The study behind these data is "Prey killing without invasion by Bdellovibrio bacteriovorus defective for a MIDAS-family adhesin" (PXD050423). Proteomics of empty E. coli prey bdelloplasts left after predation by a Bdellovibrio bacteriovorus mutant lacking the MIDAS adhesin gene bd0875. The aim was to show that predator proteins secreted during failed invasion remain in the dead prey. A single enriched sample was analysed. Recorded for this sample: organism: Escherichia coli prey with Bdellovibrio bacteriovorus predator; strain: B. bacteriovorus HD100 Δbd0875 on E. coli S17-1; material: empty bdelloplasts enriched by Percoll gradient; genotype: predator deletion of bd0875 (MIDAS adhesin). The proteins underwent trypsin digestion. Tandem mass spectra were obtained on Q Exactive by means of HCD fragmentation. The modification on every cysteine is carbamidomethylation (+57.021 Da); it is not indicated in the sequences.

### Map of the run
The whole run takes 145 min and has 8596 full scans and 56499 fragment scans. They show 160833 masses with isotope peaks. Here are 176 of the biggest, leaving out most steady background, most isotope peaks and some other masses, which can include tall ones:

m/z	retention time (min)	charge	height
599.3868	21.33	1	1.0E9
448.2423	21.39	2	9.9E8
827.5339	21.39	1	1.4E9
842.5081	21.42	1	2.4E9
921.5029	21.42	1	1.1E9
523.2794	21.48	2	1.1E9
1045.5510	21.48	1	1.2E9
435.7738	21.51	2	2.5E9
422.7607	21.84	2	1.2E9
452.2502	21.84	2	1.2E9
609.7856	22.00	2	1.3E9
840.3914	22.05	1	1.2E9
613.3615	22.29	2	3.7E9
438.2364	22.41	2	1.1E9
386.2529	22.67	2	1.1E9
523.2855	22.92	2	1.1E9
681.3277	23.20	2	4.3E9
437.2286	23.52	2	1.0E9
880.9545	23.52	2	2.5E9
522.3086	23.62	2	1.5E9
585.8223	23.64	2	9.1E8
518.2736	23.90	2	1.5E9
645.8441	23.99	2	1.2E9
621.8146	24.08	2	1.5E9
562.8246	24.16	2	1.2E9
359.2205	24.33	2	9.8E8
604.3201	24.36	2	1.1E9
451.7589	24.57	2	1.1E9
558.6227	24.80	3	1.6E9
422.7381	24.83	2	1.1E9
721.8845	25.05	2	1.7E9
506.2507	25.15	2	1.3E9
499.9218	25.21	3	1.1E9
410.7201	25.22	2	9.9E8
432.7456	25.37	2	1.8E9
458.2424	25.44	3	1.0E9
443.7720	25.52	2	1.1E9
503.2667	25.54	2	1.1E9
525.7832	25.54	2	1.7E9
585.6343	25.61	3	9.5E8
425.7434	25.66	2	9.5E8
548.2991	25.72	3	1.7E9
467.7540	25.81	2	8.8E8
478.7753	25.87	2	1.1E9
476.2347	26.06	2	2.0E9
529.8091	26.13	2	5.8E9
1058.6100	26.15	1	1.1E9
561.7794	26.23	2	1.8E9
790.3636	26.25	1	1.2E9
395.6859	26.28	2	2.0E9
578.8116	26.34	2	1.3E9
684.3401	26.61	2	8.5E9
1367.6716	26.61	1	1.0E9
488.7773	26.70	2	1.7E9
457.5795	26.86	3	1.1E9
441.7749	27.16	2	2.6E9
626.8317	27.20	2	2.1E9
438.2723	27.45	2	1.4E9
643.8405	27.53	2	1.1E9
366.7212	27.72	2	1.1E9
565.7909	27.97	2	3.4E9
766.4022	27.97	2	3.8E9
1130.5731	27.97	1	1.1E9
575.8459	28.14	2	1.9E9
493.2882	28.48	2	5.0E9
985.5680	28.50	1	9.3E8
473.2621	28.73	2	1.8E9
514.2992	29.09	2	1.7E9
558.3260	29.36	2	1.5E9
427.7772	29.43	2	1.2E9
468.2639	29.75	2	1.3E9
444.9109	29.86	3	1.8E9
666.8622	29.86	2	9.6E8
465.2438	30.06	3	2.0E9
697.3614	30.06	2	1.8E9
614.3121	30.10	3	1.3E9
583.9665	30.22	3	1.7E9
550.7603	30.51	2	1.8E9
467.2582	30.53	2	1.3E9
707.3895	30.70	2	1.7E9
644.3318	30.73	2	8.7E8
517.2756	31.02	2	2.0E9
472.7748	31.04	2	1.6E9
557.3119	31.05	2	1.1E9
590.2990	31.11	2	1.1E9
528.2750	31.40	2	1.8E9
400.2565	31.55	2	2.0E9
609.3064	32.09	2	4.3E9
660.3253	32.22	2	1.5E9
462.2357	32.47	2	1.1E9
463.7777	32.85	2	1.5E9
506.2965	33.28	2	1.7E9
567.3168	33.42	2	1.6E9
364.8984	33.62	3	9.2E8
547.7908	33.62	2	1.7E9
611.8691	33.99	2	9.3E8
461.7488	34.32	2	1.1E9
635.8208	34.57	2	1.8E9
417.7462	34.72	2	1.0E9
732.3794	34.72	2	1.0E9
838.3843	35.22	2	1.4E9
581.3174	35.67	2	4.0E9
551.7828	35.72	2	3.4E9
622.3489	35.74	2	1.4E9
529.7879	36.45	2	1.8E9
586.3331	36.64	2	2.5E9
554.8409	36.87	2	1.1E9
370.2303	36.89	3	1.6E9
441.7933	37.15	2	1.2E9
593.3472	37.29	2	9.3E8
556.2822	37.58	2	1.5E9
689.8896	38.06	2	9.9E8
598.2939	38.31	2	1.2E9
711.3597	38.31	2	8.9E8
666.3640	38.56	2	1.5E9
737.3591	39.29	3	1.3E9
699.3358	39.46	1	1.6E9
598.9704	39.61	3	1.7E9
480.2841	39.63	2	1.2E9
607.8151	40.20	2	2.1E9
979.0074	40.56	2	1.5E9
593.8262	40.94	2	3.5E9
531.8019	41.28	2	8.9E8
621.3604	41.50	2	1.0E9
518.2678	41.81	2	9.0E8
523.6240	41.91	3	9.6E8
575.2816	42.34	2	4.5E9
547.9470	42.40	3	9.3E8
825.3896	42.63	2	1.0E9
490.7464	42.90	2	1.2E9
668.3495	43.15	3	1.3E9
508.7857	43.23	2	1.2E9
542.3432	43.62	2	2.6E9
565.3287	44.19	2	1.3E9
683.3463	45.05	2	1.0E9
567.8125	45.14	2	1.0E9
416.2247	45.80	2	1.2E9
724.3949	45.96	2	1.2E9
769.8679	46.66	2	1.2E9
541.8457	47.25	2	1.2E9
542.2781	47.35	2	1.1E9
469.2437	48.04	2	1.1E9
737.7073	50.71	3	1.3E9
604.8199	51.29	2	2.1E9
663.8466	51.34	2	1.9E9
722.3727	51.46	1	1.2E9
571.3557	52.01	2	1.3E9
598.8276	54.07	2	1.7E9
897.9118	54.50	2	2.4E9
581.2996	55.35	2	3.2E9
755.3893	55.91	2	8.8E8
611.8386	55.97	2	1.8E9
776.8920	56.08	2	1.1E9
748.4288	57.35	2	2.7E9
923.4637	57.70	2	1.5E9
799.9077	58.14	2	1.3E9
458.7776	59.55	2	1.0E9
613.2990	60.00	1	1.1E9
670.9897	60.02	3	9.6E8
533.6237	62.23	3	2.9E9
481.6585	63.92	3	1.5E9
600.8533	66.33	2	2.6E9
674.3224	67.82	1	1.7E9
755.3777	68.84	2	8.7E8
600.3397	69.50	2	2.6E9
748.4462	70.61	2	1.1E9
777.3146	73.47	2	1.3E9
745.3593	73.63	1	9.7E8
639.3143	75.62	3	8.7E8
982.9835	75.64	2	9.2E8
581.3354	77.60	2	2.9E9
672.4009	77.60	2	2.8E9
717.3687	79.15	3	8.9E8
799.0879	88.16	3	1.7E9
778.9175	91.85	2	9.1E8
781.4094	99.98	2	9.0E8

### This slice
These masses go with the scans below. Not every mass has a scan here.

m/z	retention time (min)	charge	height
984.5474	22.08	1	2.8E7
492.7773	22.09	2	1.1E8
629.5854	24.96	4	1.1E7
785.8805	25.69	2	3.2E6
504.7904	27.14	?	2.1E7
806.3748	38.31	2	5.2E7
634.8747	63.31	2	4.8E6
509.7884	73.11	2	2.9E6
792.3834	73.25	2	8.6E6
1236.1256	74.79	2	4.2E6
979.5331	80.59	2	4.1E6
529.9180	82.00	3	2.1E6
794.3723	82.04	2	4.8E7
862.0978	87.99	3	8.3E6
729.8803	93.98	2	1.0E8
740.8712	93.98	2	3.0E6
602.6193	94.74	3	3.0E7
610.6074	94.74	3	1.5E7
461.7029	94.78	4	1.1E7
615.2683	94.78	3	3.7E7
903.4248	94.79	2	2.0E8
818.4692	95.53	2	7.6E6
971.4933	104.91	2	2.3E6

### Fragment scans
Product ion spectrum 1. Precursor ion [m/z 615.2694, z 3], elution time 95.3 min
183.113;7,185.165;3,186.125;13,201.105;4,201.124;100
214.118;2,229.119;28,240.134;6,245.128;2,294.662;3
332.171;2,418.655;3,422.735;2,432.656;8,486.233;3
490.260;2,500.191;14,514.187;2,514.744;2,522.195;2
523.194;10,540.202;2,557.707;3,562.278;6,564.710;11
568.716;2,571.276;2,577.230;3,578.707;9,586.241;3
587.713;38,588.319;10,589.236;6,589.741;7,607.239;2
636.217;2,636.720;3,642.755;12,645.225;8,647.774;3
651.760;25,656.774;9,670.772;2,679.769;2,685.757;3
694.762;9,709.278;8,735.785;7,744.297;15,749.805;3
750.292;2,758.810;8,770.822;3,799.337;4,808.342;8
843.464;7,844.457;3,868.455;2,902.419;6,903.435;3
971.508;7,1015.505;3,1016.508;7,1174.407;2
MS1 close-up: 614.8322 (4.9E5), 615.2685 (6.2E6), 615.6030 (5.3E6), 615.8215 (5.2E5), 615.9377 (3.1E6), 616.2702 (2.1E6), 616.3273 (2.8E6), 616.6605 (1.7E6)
Labelled peaks: none
Best candidate: no peptide assigned

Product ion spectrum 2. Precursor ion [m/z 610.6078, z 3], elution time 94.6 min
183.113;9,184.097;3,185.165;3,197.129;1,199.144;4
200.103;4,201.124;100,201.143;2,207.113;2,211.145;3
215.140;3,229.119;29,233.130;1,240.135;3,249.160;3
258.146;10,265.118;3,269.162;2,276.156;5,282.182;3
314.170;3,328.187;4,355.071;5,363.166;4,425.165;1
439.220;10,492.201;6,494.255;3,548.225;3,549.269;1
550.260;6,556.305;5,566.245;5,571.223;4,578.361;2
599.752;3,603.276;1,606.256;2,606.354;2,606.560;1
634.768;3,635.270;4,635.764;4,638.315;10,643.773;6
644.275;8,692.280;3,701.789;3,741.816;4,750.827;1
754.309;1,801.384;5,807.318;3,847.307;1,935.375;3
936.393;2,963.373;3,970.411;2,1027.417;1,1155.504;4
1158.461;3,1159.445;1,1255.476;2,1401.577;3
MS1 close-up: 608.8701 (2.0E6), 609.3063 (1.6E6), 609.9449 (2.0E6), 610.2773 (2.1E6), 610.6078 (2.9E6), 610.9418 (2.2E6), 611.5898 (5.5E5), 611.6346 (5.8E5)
Labelled peaks:
201.124	a2+
229.119	b2+
258.146	y2-H2O+
439.220	y3+
638.315	y5+
550.260	y4-NH3+
801.384	y6+
566.245	b5+
276.156	y2+
363.166	internal-YAQ
328.187	b3+
200.103	internal-AQ
199.144	internal-VV
548.225	b5-H2O+
549.269	y4-H2O+
754.309	b7+
Best candidate: DLVVDMGQFYAQYEK plus an aluminium ion in place of three protons (+23.958 Da), site not determined (90%)

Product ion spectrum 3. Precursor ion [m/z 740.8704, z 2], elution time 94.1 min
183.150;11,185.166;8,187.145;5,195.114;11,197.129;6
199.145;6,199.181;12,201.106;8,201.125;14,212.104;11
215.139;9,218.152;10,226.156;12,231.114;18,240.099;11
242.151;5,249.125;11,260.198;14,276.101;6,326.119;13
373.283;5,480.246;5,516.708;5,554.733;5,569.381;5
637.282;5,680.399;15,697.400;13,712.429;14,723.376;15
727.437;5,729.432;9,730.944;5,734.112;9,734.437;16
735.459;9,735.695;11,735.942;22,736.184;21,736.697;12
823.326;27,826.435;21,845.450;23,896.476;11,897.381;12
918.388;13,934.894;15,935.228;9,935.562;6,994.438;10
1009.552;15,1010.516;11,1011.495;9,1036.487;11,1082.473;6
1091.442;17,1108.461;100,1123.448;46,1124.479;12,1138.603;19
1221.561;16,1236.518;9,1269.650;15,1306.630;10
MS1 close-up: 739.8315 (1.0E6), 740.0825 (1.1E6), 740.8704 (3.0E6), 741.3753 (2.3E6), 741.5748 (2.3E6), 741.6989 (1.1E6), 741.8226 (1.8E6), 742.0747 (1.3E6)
Labelled peaks:
1108.461	b10+
1138.603	y10+
1091.442	b10-NH3+
1221.561	b11+
1009.552	y9+
1269.650	y11+
680.399	y6+
260.198	y2+
326.119	b3-NH3+
212.104	b2+
896.476	y8+
373.283	y3+
Best candidate: NPMELTDVADLLK + a sodium ion in place of a proton (+21.982 Da) (site open) (90%)

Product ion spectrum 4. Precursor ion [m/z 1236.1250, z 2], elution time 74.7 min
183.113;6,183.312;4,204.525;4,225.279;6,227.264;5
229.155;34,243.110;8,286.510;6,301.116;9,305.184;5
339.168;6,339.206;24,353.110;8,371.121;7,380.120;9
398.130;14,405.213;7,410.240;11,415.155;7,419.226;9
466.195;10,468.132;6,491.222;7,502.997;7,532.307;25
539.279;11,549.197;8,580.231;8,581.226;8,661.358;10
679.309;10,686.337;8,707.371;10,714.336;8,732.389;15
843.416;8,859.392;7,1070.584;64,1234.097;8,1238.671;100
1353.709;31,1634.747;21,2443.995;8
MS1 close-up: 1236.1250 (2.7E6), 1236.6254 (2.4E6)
Labelled peaks:
1238.671	y12+
1070.584	y10+
1353.709	y13+
532.307	y5+
732.389	y7+
410.240	internal-APLQ
539.279	internal-PLQAE
661.358	y6+
301.116	internal-QGD
419.226	y4+
714.336	b7+
243.110	internal-NQ
843.416	y8-NH3+
859.392	b8-H2O+
415.155	internal-NQGD
405.213	internal-LYQ
305.184	y3+
Best candidate: VNQGDSLYQIDPAPLQAELNSAK (90%)

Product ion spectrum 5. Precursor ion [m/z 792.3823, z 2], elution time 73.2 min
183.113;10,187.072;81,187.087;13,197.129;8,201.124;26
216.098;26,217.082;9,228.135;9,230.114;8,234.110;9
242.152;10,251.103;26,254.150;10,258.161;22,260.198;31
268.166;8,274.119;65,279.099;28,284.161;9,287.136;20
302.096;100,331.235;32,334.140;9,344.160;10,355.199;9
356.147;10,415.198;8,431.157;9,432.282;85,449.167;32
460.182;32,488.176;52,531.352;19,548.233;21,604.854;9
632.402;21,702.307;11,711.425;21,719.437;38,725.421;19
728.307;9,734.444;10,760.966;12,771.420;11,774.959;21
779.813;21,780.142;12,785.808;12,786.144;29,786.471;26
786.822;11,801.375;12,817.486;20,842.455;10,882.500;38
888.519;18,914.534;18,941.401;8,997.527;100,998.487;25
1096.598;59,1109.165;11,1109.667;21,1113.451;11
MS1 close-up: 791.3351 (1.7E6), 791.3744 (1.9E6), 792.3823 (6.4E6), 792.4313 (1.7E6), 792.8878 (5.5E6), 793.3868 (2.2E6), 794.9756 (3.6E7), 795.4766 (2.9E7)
Labelled peaks:
302.096	b3+
997.527	y9+
432.282	y4+
187.072	b2+
1096.598	y10+
488.176	b4+
719.437	y7+
882.500	y8+
331.235	y3+
460.182	a4+
260.198	y2+
279.099	internal-DY
201.124	internal-TV
251.103	internal-YS
632.402	y6+
531.352	y5+
183.113	internal-TV-H2O
Best candidate: DADWVDYSTVTALK (99%)

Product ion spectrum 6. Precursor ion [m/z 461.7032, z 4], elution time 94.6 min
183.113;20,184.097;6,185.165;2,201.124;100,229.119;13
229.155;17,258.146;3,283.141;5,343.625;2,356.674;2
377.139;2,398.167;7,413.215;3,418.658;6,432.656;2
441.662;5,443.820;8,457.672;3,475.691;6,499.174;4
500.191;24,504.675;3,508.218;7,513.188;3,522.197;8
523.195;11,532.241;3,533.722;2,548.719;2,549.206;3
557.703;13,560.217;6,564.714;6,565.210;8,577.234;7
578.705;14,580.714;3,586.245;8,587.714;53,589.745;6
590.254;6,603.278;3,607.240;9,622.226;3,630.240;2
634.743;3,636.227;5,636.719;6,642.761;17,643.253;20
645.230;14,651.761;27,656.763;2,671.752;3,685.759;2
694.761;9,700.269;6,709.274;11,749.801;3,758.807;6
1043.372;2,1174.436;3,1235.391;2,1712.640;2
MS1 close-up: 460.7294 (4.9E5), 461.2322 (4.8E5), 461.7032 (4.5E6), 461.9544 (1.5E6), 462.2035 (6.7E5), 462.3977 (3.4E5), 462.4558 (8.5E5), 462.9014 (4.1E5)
Labelled peaks:
201.124	a2+
651.761	y10++
643.253	y10-NH3++
642.761	y10-H2O++
229.119	b2+
709.274	y11++
586.245	y9++
577.234	y9-H2O++
758.807	y12++
700.269	y11-H2O++
749.801	y12-H2O++
548.719	y8-H2O++
Best candidate: DLVVDMGQFYAQYEK with a calcium ion in place of two protons (+37.947 Da); the site is not settled (30%) or something else (70%)

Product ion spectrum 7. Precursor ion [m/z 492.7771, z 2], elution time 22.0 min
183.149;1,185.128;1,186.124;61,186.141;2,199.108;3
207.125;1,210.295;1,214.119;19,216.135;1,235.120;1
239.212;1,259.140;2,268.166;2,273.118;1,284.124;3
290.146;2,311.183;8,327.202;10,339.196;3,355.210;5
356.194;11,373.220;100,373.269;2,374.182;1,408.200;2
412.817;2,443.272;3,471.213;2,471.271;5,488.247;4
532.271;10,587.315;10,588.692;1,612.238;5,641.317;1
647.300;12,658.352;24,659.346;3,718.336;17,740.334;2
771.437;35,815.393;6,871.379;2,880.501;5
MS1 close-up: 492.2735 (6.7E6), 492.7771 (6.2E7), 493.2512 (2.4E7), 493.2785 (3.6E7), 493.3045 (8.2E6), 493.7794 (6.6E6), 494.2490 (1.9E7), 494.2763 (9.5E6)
Labelled peaks:
373.220	y3+
186.124	a2+
771.437	y7+
658.352	y6+
214.119	b2+
356.194	y3-NH3+
587.315	y5+
327.202	b3+
355.210	y3-H2O+
488.247	y4+
199.108	internal-PT
259.140	y2-NH3+
185.128	internal-LA
Best candidate: NVLAVDPTR (99%)
Likely also present: GIPADLEDR/2 at m/z 493.25, with b3+ 268.166, y2+ 290.146, y4+ 532.271, y5+ 647.300, y6+ 718.336, y7+ 815.393

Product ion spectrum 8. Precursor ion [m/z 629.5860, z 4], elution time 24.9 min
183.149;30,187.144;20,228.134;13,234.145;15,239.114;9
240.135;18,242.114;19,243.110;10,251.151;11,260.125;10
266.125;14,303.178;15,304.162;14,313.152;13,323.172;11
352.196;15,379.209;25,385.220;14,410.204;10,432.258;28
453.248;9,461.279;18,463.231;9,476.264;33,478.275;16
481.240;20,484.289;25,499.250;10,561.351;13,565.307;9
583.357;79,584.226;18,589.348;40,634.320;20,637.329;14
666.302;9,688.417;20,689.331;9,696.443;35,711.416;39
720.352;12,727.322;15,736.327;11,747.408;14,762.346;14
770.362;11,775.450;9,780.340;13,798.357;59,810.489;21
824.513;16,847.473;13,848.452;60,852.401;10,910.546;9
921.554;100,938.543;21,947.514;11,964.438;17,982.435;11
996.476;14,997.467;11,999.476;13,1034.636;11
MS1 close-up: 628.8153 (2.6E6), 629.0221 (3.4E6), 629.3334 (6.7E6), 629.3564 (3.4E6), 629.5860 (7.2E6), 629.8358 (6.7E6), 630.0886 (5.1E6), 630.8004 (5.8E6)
Labelled peaks:
921.554	y9+
583.357	y5+
798.357	b7+
589.348	internal-PIGAHI
711.416	y7+
476.264	internal-PIGAH
379.209	internal-IGAH
187.144	a2+
242.114	internal-ATS-H2O
240.135	internal-PAA
461.279	y9++
964.438	b9-H2O+
352.196	b3+
727.322	b6+
234.145	y2+
266.125	internal-GAH
780.340	b7-H2O+
982.435	b9+
770.362	a7+
1034.636	y10+
499.250	internal-PAATSA
260.125	internal-ATS
453.248	b4+
Best candidate: TIHTCNAPSPAATSAIPIGAHIVSK selected as M+1 (90%)

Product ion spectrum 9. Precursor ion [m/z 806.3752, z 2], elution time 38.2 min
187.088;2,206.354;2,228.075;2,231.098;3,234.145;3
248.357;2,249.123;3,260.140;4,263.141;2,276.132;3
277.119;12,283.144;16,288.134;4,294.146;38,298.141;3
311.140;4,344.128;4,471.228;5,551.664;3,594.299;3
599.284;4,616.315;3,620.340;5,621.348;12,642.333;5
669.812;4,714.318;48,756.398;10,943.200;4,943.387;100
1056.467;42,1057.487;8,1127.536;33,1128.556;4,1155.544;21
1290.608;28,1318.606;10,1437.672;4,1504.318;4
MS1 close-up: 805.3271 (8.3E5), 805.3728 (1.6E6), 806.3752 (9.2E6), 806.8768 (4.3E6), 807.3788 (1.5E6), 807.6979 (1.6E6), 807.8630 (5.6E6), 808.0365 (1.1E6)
Labelled peaks:
943.387	b9+
714.318	b6+
1056.467	b10+
294.146	y2+
1290.608	a12+
1155.544	b11+
283.144	internal-YF-CO
277.119	y2-NH3+
1318.606	b12+
471.228	b4+
311.140	internal-YF
599.284	b5+
263.141	internal-VY
Best candidate: ARNEQDGGDLVYFQ (99%)

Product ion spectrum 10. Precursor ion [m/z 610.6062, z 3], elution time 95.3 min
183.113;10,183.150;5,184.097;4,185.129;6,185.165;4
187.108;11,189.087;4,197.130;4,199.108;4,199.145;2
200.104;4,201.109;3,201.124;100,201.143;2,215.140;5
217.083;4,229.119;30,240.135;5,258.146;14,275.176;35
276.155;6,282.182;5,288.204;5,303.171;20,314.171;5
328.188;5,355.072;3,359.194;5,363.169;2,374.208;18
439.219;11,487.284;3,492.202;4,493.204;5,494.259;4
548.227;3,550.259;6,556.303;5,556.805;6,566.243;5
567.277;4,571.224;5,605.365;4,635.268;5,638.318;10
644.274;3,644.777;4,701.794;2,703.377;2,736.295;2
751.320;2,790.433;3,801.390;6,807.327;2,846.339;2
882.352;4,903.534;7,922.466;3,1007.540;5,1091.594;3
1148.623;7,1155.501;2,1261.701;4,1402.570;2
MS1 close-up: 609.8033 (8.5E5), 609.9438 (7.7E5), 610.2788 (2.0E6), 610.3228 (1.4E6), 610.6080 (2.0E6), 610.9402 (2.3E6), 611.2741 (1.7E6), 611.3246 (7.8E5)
The same precursor as scan 2. Shared peaks include that scan's b2+, b3+, b5+, y2+, y3+, y5+ and y6+.
Labelled peaks:
201.124	a2+
229.119	b2+
258.146	y2-H2O+
439.219	y3+
638.318	y5+
276.155	y2+
550.259	y4-NH3+
801.390	y6+
566.243	b5+
328.188	b3+
200.104	internal-AQ
567.277	y4+
882.352	b8+
548.227	b5-H2O+
199.145	internal-VV
736.295	b7-H2O+
363.169	internal-YAQ
Best candidate: DLVVDMGQFYAQYEK and an aluminium ion in place of three protons (+23.958 Da), position not fixed by the fragments (90%)

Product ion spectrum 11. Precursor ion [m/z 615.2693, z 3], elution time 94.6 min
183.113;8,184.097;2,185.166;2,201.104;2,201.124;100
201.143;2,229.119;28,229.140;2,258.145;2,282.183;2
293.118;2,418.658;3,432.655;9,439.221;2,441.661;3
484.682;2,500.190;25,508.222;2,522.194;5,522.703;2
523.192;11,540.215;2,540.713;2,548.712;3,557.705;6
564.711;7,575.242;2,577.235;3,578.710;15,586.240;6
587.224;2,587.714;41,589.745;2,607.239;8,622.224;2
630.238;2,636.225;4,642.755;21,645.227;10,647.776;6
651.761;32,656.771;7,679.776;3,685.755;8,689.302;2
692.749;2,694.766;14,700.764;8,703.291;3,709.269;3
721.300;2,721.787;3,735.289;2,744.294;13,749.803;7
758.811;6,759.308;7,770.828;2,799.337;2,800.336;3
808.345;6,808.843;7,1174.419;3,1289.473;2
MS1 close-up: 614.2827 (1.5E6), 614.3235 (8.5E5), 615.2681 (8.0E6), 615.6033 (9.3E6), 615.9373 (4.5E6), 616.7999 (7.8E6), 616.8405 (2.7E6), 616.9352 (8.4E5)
Labelled peaks: none
Best candidate: unassigned

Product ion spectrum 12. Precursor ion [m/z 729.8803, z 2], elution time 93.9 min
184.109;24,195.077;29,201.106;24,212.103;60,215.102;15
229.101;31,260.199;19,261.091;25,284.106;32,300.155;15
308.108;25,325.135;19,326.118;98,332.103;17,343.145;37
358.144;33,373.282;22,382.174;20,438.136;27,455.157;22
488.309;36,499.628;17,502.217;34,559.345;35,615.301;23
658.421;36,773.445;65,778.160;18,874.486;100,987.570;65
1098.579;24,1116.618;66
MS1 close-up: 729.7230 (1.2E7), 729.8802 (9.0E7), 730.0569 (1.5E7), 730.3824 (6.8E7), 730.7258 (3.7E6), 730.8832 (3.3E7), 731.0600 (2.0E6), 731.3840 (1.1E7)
Relative to scan 3, this peptide measures about 21.98 Da lighter. The peaks in common include scan 3's b2+, y2+ and y3+. Shifted by that mass: scan 3's y6+ to 658.421, y8+ to 874.486, y9+ to 987.570, y10+ to 1116.618.
Labelled peaks:
874.486	y8+
326.118	b3-NH3+
1116.618	y10+
773.445	y7+
987.570	y9+
212.103	b2+
343.145	b3+
658.421	y6+
488.309	y4+
559.345	y5+
358.144	internal-PME
229.101	internal-PM
195.077	b2-NH3+
261.091	internal-ME
201.106	internal-PM-CO
184.109	a2+
373.282	y3+
455.157	b4-NH3+
260.199	y2+
325.135	b3-H2O+
300.155	internal-ADL
215.102	internal-DV
Best candidate: NPMELTDVADLLK (99%)

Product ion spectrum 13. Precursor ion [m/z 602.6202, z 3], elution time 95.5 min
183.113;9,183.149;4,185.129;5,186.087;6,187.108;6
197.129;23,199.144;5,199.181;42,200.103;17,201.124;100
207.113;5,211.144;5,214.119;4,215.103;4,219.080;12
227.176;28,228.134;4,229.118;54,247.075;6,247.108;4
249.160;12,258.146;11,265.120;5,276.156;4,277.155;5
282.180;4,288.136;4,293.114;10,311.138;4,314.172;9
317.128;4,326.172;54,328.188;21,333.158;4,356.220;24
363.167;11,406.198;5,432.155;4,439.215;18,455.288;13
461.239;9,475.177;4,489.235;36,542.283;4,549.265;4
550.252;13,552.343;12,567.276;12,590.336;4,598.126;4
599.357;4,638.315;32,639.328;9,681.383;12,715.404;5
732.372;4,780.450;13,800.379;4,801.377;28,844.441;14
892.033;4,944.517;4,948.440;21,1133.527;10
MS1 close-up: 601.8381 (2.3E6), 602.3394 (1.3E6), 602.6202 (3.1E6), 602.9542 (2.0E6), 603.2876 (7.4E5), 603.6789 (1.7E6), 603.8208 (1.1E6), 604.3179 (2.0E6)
Relative to scan 10, this peptide measures about 23.96 Da lighter. Shared peaks include scan 10's b2+, b3+, y2+, y3+, y4+, y5+ and y6+. Moved by the same mass: scan 10's b5+ to 542.283.
Labelled peaks:
201.124	a2+
229.118	b2+
638.315	y5+
801.377	y6+
948.440	y7+
328.188	b3+
439.215	y3+
200.103	internal-AQ
550.252	y4-NH3+
219.080	internal-DM-CO
567.276	y4+
363.167	internal-YAQ
258.146	y2-H2O+
293.114	internal-YE
1133.527	y9+
314.172	internal-VVD
187.108	internal-VD-CO
247.075	internal-DM
186.087	internal-GQ
265.120	internal-YE-CO
199.144	internal-VV
549.265	y4-H2O+
317.128	internal-MGQ
276.156	y2+
542.283	b5+
311.138	internal-FY
432.155	internal-DMGQ
215.103	internal-VD
333.158	internal-GQF
Best candidate: DLVVDMGQFYAQYEK (99%)

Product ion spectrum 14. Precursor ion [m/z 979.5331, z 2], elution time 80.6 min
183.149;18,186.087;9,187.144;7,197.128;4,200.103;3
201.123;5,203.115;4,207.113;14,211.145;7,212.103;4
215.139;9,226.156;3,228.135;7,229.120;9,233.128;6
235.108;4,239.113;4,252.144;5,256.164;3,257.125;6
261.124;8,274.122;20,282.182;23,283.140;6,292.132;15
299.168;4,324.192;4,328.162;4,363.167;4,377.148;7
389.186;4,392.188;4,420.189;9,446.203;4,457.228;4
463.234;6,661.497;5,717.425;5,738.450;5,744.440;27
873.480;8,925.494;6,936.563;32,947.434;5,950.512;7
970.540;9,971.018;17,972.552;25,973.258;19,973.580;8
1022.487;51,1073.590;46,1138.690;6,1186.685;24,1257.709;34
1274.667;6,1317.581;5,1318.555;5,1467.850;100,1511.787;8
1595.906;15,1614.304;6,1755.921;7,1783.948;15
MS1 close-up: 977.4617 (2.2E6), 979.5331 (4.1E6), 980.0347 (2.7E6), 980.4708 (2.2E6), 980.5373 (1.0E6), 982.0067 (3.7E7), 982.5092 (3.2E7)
Labelled peaks:
1467.850	y14+
1073.590	y10+
1257.709	y12+
744.440	y7+
972.552	y9+
1186.685	y11+
282.182	internal-API
183.149	internal-PI-CO
971.018	precursor-NH3++
1783.948	b18+
1595.906	y16+
292.132	internal-YQ
207.113	a2+
229.120	internal-VE
186.087	internal-QG
215.139	internal-IT
970.540	precursor-H2O++
420.189	b4+
873.480	y8+
228.135	internal-NI
211.145	internal-PI
187.144	internal-IT-CO
257.125	internal-QGA
201.123	internal-TV
363.167	b3+
197.128	internal-IT-H2O
235.108	b2+
Best candidate: AYQGAPIAITVEGANILTR (90%)

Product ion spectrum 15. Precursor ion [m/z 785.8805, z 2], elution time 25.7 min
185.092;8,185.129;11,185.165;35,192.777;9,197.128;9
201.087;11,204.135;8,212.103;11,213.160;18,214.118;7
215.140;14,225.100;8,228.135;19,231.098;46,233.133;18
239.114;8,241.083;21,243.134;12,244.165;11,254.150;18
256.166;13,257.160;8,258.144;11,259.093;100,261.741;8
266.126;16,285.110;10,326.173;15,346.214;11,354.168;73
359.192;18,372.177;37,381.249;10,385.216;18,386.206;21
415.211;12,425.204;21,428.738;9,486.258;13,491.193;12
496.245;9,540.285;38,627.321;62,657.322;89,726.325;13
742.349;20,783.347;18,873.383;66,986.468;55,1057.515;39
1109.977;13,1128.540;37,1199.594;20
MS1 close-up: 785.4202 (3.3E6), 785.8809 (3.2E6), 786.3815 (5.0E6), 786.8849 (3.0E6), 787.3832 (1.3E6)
Labelled peaks:
259.093	b2+
354.168	b3-H2O+
873.383	y7+
627.321	y5+
986.468	y8+
231.098	a2+
1057.515	y9+
540.285	y4+
372.177	b3+
1128.540	y10+
386.206	y3-NH3+
425.204	b4-H2O+
241.083	b2-H2O+
1199.594	y11+
742.349	y6+
266.126	internal-HQ
215.140	internal-EL-CO
256.166	internal-LAA
243.134	internal-EL
258.144	y2-NH3+
185.129	internal-LA
496.245	b5-H2O+
225.100	internal-SH
257.160	y2-H2O+
214.118	internal-AAA
Best candidate: EELAAALMDSHQQK (99%)

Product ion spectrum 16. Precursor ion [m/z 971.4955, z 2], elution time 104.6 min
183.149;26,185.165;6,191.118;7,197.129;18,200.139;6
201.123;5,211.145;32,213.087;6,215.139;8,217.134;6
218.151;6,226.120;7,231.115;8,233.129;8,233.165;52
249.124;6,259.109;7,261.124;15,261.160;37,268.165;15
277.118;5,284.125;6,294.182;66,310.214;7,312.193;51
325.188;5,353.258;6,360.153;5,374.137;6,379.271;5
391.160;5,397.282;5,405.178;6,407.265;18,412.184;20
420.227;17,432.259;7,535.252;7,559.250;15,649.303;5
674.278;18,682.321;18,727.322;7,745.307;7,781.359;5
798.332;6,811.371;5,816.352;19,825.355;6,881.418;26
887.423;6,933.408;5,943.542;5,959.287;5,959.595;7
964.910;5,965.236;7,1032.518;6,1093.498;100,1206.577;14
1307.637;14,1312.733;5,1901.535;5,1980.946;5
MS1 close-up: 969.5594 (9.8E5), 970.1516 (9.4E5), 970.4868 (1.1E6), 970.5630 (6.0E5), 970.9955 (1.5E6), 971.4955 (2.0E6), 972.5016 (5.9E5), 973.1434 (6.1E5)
Labelled peaks:
1093.498	y10+
294.182	internal-PLT-H2O
233.165	a2+
312.193	internal-PLT
261.160	b2+
881.418	y8+
412.184	internal-PDAQ
674.278	internal-PDAQFD
682.321	y6+
420.227	y4+
559.250	internal-PDAQF
261.124	y2-NH3+
1206.577	y11+
1307.637	y12+
535.252	y5+
284.125	internal-PDA
405.178	internal-FDAA
391.160	internal-QFD
Best candidate: FLYPLTIPDAQFDAAMK selected as M+1 (95%)

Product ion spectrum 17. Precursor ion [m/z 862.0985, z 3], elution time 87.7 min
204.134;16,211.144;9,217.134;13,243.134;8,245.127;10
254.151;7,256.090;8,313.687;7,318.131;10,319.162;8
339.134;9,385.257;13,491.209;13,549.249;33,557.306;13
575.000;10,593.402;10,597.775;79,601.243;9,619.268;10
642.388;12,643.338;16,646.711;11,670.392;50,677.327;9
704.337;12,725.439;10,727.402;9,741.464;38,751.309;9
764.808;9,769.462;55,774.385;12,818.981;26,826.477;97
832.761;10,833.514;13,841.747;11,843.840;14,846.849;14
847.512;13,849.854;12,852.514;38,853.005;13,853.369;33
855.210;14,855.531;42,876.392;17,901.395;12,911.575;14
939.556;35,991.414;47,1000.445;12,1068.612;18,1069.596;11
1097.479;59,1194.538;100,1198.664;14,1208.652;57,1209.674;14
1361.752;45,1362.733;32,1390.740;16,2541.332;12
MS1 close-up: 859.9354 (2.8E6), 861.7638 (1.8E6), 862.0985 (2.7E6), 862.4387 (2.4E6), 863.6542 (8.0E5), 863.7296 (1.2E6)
Labelled peaks:
1194.538	y11+
826.477	b8+
597.775	y11++
1097.479	y10+
1208.652	b12-H2O+
769.462	b7+
670.392	b6+
741.464	a7+
939.556	b9+
853.369	y8+
549.249	y10++
1068.612	b10+
204.134	y2+
557.306	b5+
217.134	internal-PF-CO
491.209	y5+
704.337	internal-PPFSFQ
1000.445	y9+
619.268	y6+
245.127	internal-PF
243.134	internal-LE
319.162	y3+
Best candidate: ERGTLLVGLEGTYPPFSFQGDDGK selected as M+1 (99%)

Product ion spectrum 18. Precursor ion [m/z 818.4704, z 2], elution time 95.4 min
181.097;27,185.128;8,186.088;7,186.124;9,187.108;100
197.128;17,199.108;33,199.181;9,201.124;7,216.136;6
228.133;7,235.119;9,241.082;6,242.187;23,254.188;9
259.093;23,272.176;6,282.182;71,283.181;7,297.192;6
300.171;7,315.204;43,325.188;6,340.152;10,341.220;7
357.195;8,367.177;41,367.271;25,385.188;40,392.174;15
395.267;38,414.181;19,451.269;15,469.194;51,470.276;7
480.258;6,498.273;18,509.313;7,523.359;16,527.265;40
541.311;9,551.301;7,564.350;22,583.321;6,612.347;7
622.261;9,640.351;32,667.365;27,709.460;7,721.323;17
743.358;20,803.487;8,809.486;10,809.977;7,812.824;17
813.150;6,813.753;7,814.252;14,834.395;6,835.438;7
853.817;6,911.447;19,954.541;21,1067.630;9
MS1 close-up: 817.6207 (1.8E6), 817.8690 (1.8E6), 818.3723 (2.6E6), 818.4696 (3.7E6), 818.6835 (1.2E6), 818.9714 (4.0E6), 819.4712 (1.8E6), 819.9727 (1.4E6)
Labelled peaks:
187.108	y2+
282.182	b3+
315.204	y3+
367.177	internal-PTW-H2O
385.188	internal-PTW
395.267	internal-PAII
954.541	y10+
498.273	internal-PTWL
523.359	internal-PAIIK
254.188	a3+
1067.630	y11+
185.128	b2+
357.195	internal-WLG
551.301	b5-H2O+
228.133	internal-LGG
709.460	y7+
297.192	y3-H2O+
Best candidate: LAPTWLGGMPAIIKPA (75%) or something else (25%)

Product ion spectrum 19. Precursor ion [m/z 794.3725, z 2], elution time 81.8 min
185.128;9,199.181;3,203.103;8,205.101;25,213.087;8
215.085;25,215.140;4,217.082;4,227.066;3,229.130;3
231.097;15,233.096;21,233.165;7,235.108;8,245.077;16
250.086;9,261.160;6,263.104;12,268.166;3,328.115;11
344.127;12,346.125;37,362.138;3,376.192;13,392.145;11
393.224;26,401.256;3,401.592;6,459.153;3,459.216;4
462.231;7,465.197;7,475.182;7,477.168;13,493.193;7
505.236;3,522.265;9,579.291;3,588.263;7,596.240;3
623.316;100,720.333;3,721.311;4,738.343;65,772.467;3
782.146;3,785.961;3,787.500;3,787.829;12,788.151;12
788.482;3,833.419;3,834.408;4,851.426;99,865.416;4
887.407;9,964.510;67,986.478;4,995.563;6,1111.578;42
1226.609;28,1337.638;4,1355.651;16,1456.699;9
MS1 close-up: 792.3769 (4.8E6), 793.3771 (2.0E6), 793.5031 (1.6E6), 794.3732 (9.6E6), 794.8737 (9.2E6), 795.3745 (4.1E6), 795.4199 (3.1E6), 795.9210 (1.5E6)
Labelled peaks:
623.316	y5+
851.426	y7+
964.510	y8+
738.343	y6+
1111.578	y9+
346.125	internal-TED
1226.609	y10+
393.224	y3+
215.085	b2-H2O+
205.101	a2+
233.096	b2+
245.077	internal-ED
1355.651	y11+
231.097	internal-TE
477.168	b4+
263.104	internal-DF
344.127	b3-H2O+
392.145	internal-EDF
328.115	internal-TED-H2O
1456.699	y12+
522.265	y4+
235.108	internal-DF-CO
213.087	internal-TE-H2O
203.103	internal-TE-CO
493.193	internal-TEDF
233.165	internal-FL-CO
261.160	internal-FL
1337.638	y11-H2O+
834.408	y7-NH3+
217.082	internal-DT
721.311	y6-NH3+
459.153	b4-H2O+
227.066	internal-ED-H2O
833.419	y7-H2O+
229.130	y2-NH3+
720.333	y6-H2O+
505.236	y4-NH3+
362.138	b3+
Best candidate: MTEDFLLDTEFAR (99%)

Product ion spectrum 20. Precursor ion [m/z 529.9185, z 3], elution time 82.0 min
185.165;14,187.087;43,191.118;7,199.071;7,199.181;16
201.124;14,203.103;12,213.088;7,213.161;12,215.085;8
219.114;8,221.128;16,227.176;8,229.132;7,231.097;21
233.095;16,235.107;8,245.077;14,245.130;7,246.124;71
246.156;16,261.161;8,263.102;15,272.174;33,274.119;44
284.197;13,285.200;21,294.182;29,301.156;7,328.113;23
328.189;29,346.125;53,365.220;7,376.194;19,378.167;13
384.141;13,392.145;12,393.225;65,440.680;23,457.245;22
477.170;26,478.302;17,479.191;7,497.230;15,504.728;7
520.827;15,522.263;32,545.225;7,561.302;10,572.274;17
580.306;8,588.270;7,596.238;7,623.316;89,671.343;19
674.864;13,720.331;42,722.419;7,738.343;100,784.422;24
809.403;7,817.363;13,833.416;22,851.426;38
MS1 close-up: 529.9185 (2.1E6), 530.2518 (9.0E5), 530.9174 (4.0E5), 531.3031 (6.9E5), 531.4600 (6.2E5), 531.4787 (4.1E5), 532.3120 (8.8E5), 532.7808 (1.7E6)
Same neutral mass as scan 19, at another charge and at about the same time. Recurring here: scan 19's b2+, b4+, y3+, y4+, y5+, y6+ and y7+.
Labelled peaks:
738.343	y6+
623.316	y5+
393.225	y3+
346.125	internal-TED
720.331	y6-H2O+
851.426	y7+
522.263	y4+
477.170	b4+
328.113	internal-TED-H2O
833.416	y7-H2O+
376.194	y3-NH3+
246.156	y2+
233.095	b2+
378.167	internal-TEF
392.145	internal-EDF
215.085	b2-H2O+
229.132	y2-NH3+
Best candidate: MTEDFLLDTEFAR (99%)

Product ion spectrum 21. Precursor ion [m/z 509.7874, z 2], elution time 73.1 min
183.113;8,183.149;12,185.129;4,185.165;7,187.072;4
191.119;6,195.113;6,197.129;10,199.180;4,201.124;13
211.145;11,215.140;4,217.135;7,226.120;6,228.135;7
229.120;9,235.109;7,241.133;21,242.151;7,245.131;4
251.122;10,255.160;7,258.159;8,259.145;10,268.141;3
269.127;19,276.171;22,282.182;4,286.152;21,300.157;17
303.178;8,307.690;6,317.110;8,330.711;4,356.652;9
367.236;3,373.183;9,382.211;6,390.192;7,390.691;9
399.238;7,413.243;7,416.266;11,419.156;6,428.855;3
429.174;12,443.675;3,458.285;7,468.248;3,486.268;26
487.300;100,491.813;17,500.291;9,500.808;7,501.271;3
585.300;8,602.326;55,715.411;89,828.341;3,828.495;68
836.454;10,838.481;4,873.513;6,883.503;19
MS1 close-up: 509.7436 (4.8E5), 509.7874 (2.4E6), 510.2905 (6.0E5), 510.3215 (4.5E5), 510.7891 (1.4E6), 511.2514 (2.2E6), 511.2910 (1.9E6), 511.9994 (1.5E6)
Labelled peaks:
487.300	y4+
715.411	y6+
828.495	y7+
602.326	y5+
276.171	a2+
300.157	internal-IDA
201.124	internal-ID-CO
416.266	y3+
229.120	internal-ID
585.300	b5-H2O+
242.151	internal-QL
399.238	b3-H2O+
413.243	internal-LIDA
187.072	internal-DA
501.271	precursor-NH3++
Best candidate: [Carbamyl]-FLIDAQLR (85%) or something else (15%)

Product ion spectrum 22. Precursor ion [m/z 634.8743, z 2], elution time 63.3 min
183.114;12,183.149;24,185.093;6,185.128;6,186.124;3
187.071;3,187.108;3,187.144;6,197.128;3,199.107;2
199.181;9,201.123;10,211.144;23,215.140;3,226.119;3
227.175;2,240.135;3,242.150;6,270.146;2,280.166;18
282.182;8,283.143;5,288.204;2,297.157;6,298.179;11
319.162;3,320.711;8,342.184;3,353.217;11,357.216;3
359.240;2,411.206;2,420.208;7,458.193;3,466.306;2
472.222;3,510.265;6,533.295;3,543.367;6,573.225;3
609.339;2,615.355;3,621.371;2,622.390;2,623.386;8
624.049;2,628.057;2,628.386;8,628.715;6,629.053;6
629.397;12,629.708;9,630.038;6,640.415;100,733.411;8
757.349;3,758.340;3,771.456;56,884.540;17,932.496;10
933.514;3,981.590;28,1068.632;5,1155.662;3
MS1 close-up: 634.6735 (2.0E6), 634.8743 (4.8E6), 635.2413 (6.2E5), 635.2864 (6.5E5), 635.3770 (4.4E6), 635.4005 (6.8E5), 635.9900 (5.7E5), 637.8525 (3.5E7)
Labelled peaks:
640.415	y6+
771.456	y7+
981.590	y9+
183.149	internal-PI-CO
211.144	internal-PI
280.166	internal-SPI-H2O
884.540	y8+
183.114	b2-H2O+
353.217	internal-PAIA
298.179	internal-SPI
201.123	b2+
320.711	y6++
623.386	y6-NH3+
282.182	internal-PAI
185.093	internal-SP
543.367	y5+
185.128	internal-AI
1068.632	y10+
342.184	internal-PIM
1155.662	y11+
270.146	b3-H2O+
466.306	internal-PAIAI
359.240	y3+
288.204	y2+
Best candidate: LSSPIMPAIAIR (99%)

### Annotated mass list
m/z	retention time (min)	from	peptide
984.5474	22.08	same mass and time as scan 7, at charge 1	NVLAVDPTR
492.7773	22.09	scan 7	NVLAVDPTR
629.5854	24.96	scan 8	TIHTCNAPSPAATSAIPIGAHIVSK selected as M+1
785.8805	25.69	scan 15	EELAAALMDSHQQK
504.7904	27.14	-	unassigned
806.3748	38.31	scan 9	ARNEQDGGDLVYFQ
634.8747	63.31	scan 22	LSSPIMPAIAIR
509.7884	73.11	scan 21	[Carbamyl]-FLIDAQLR
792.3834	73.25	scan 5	DADWVDYSTVTALK
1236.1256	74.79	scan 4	VNQGDSLYQIDPAPLQAELNSAK
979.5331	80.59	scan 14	AYQGAPIAITVEGANILTR
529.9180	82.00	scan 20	MTEDFLLDTEFAR
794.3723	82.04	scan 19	MTEDFLLDTEFAR
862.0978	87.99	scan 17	ERGTLLVGLEGTYPPFSFQGDDGK selected as M+1
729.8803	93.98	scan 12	NPMELTDVADLLK
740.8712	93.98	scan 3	NPMELTDVADLLK, carrying a sodium ion in place of a proton (+21.982 Da) at an undetermined site
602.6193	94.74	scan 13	DLVVDMGQFYAQYEK
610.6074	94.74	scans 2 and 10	DLVVDMGQFYAQYEK and an aluminium ion in place of three protons (+23.958 Da), position not fixed by the fragments
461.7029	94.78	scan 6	DLVVDMGQFYAQYEK with a calcium ion in place of two protons (+37.947 Da); the site is not settled (only a guess)
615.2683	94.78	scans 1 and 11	unassigned
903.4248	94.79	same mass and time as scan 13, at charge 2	DLVVDMGQFYAQYEK
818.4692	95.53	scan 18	LAPTWLGGMPAIIKPA (uncertain)
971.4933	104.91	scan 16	FLYPLTIPDAQFDAAMK selected as M+1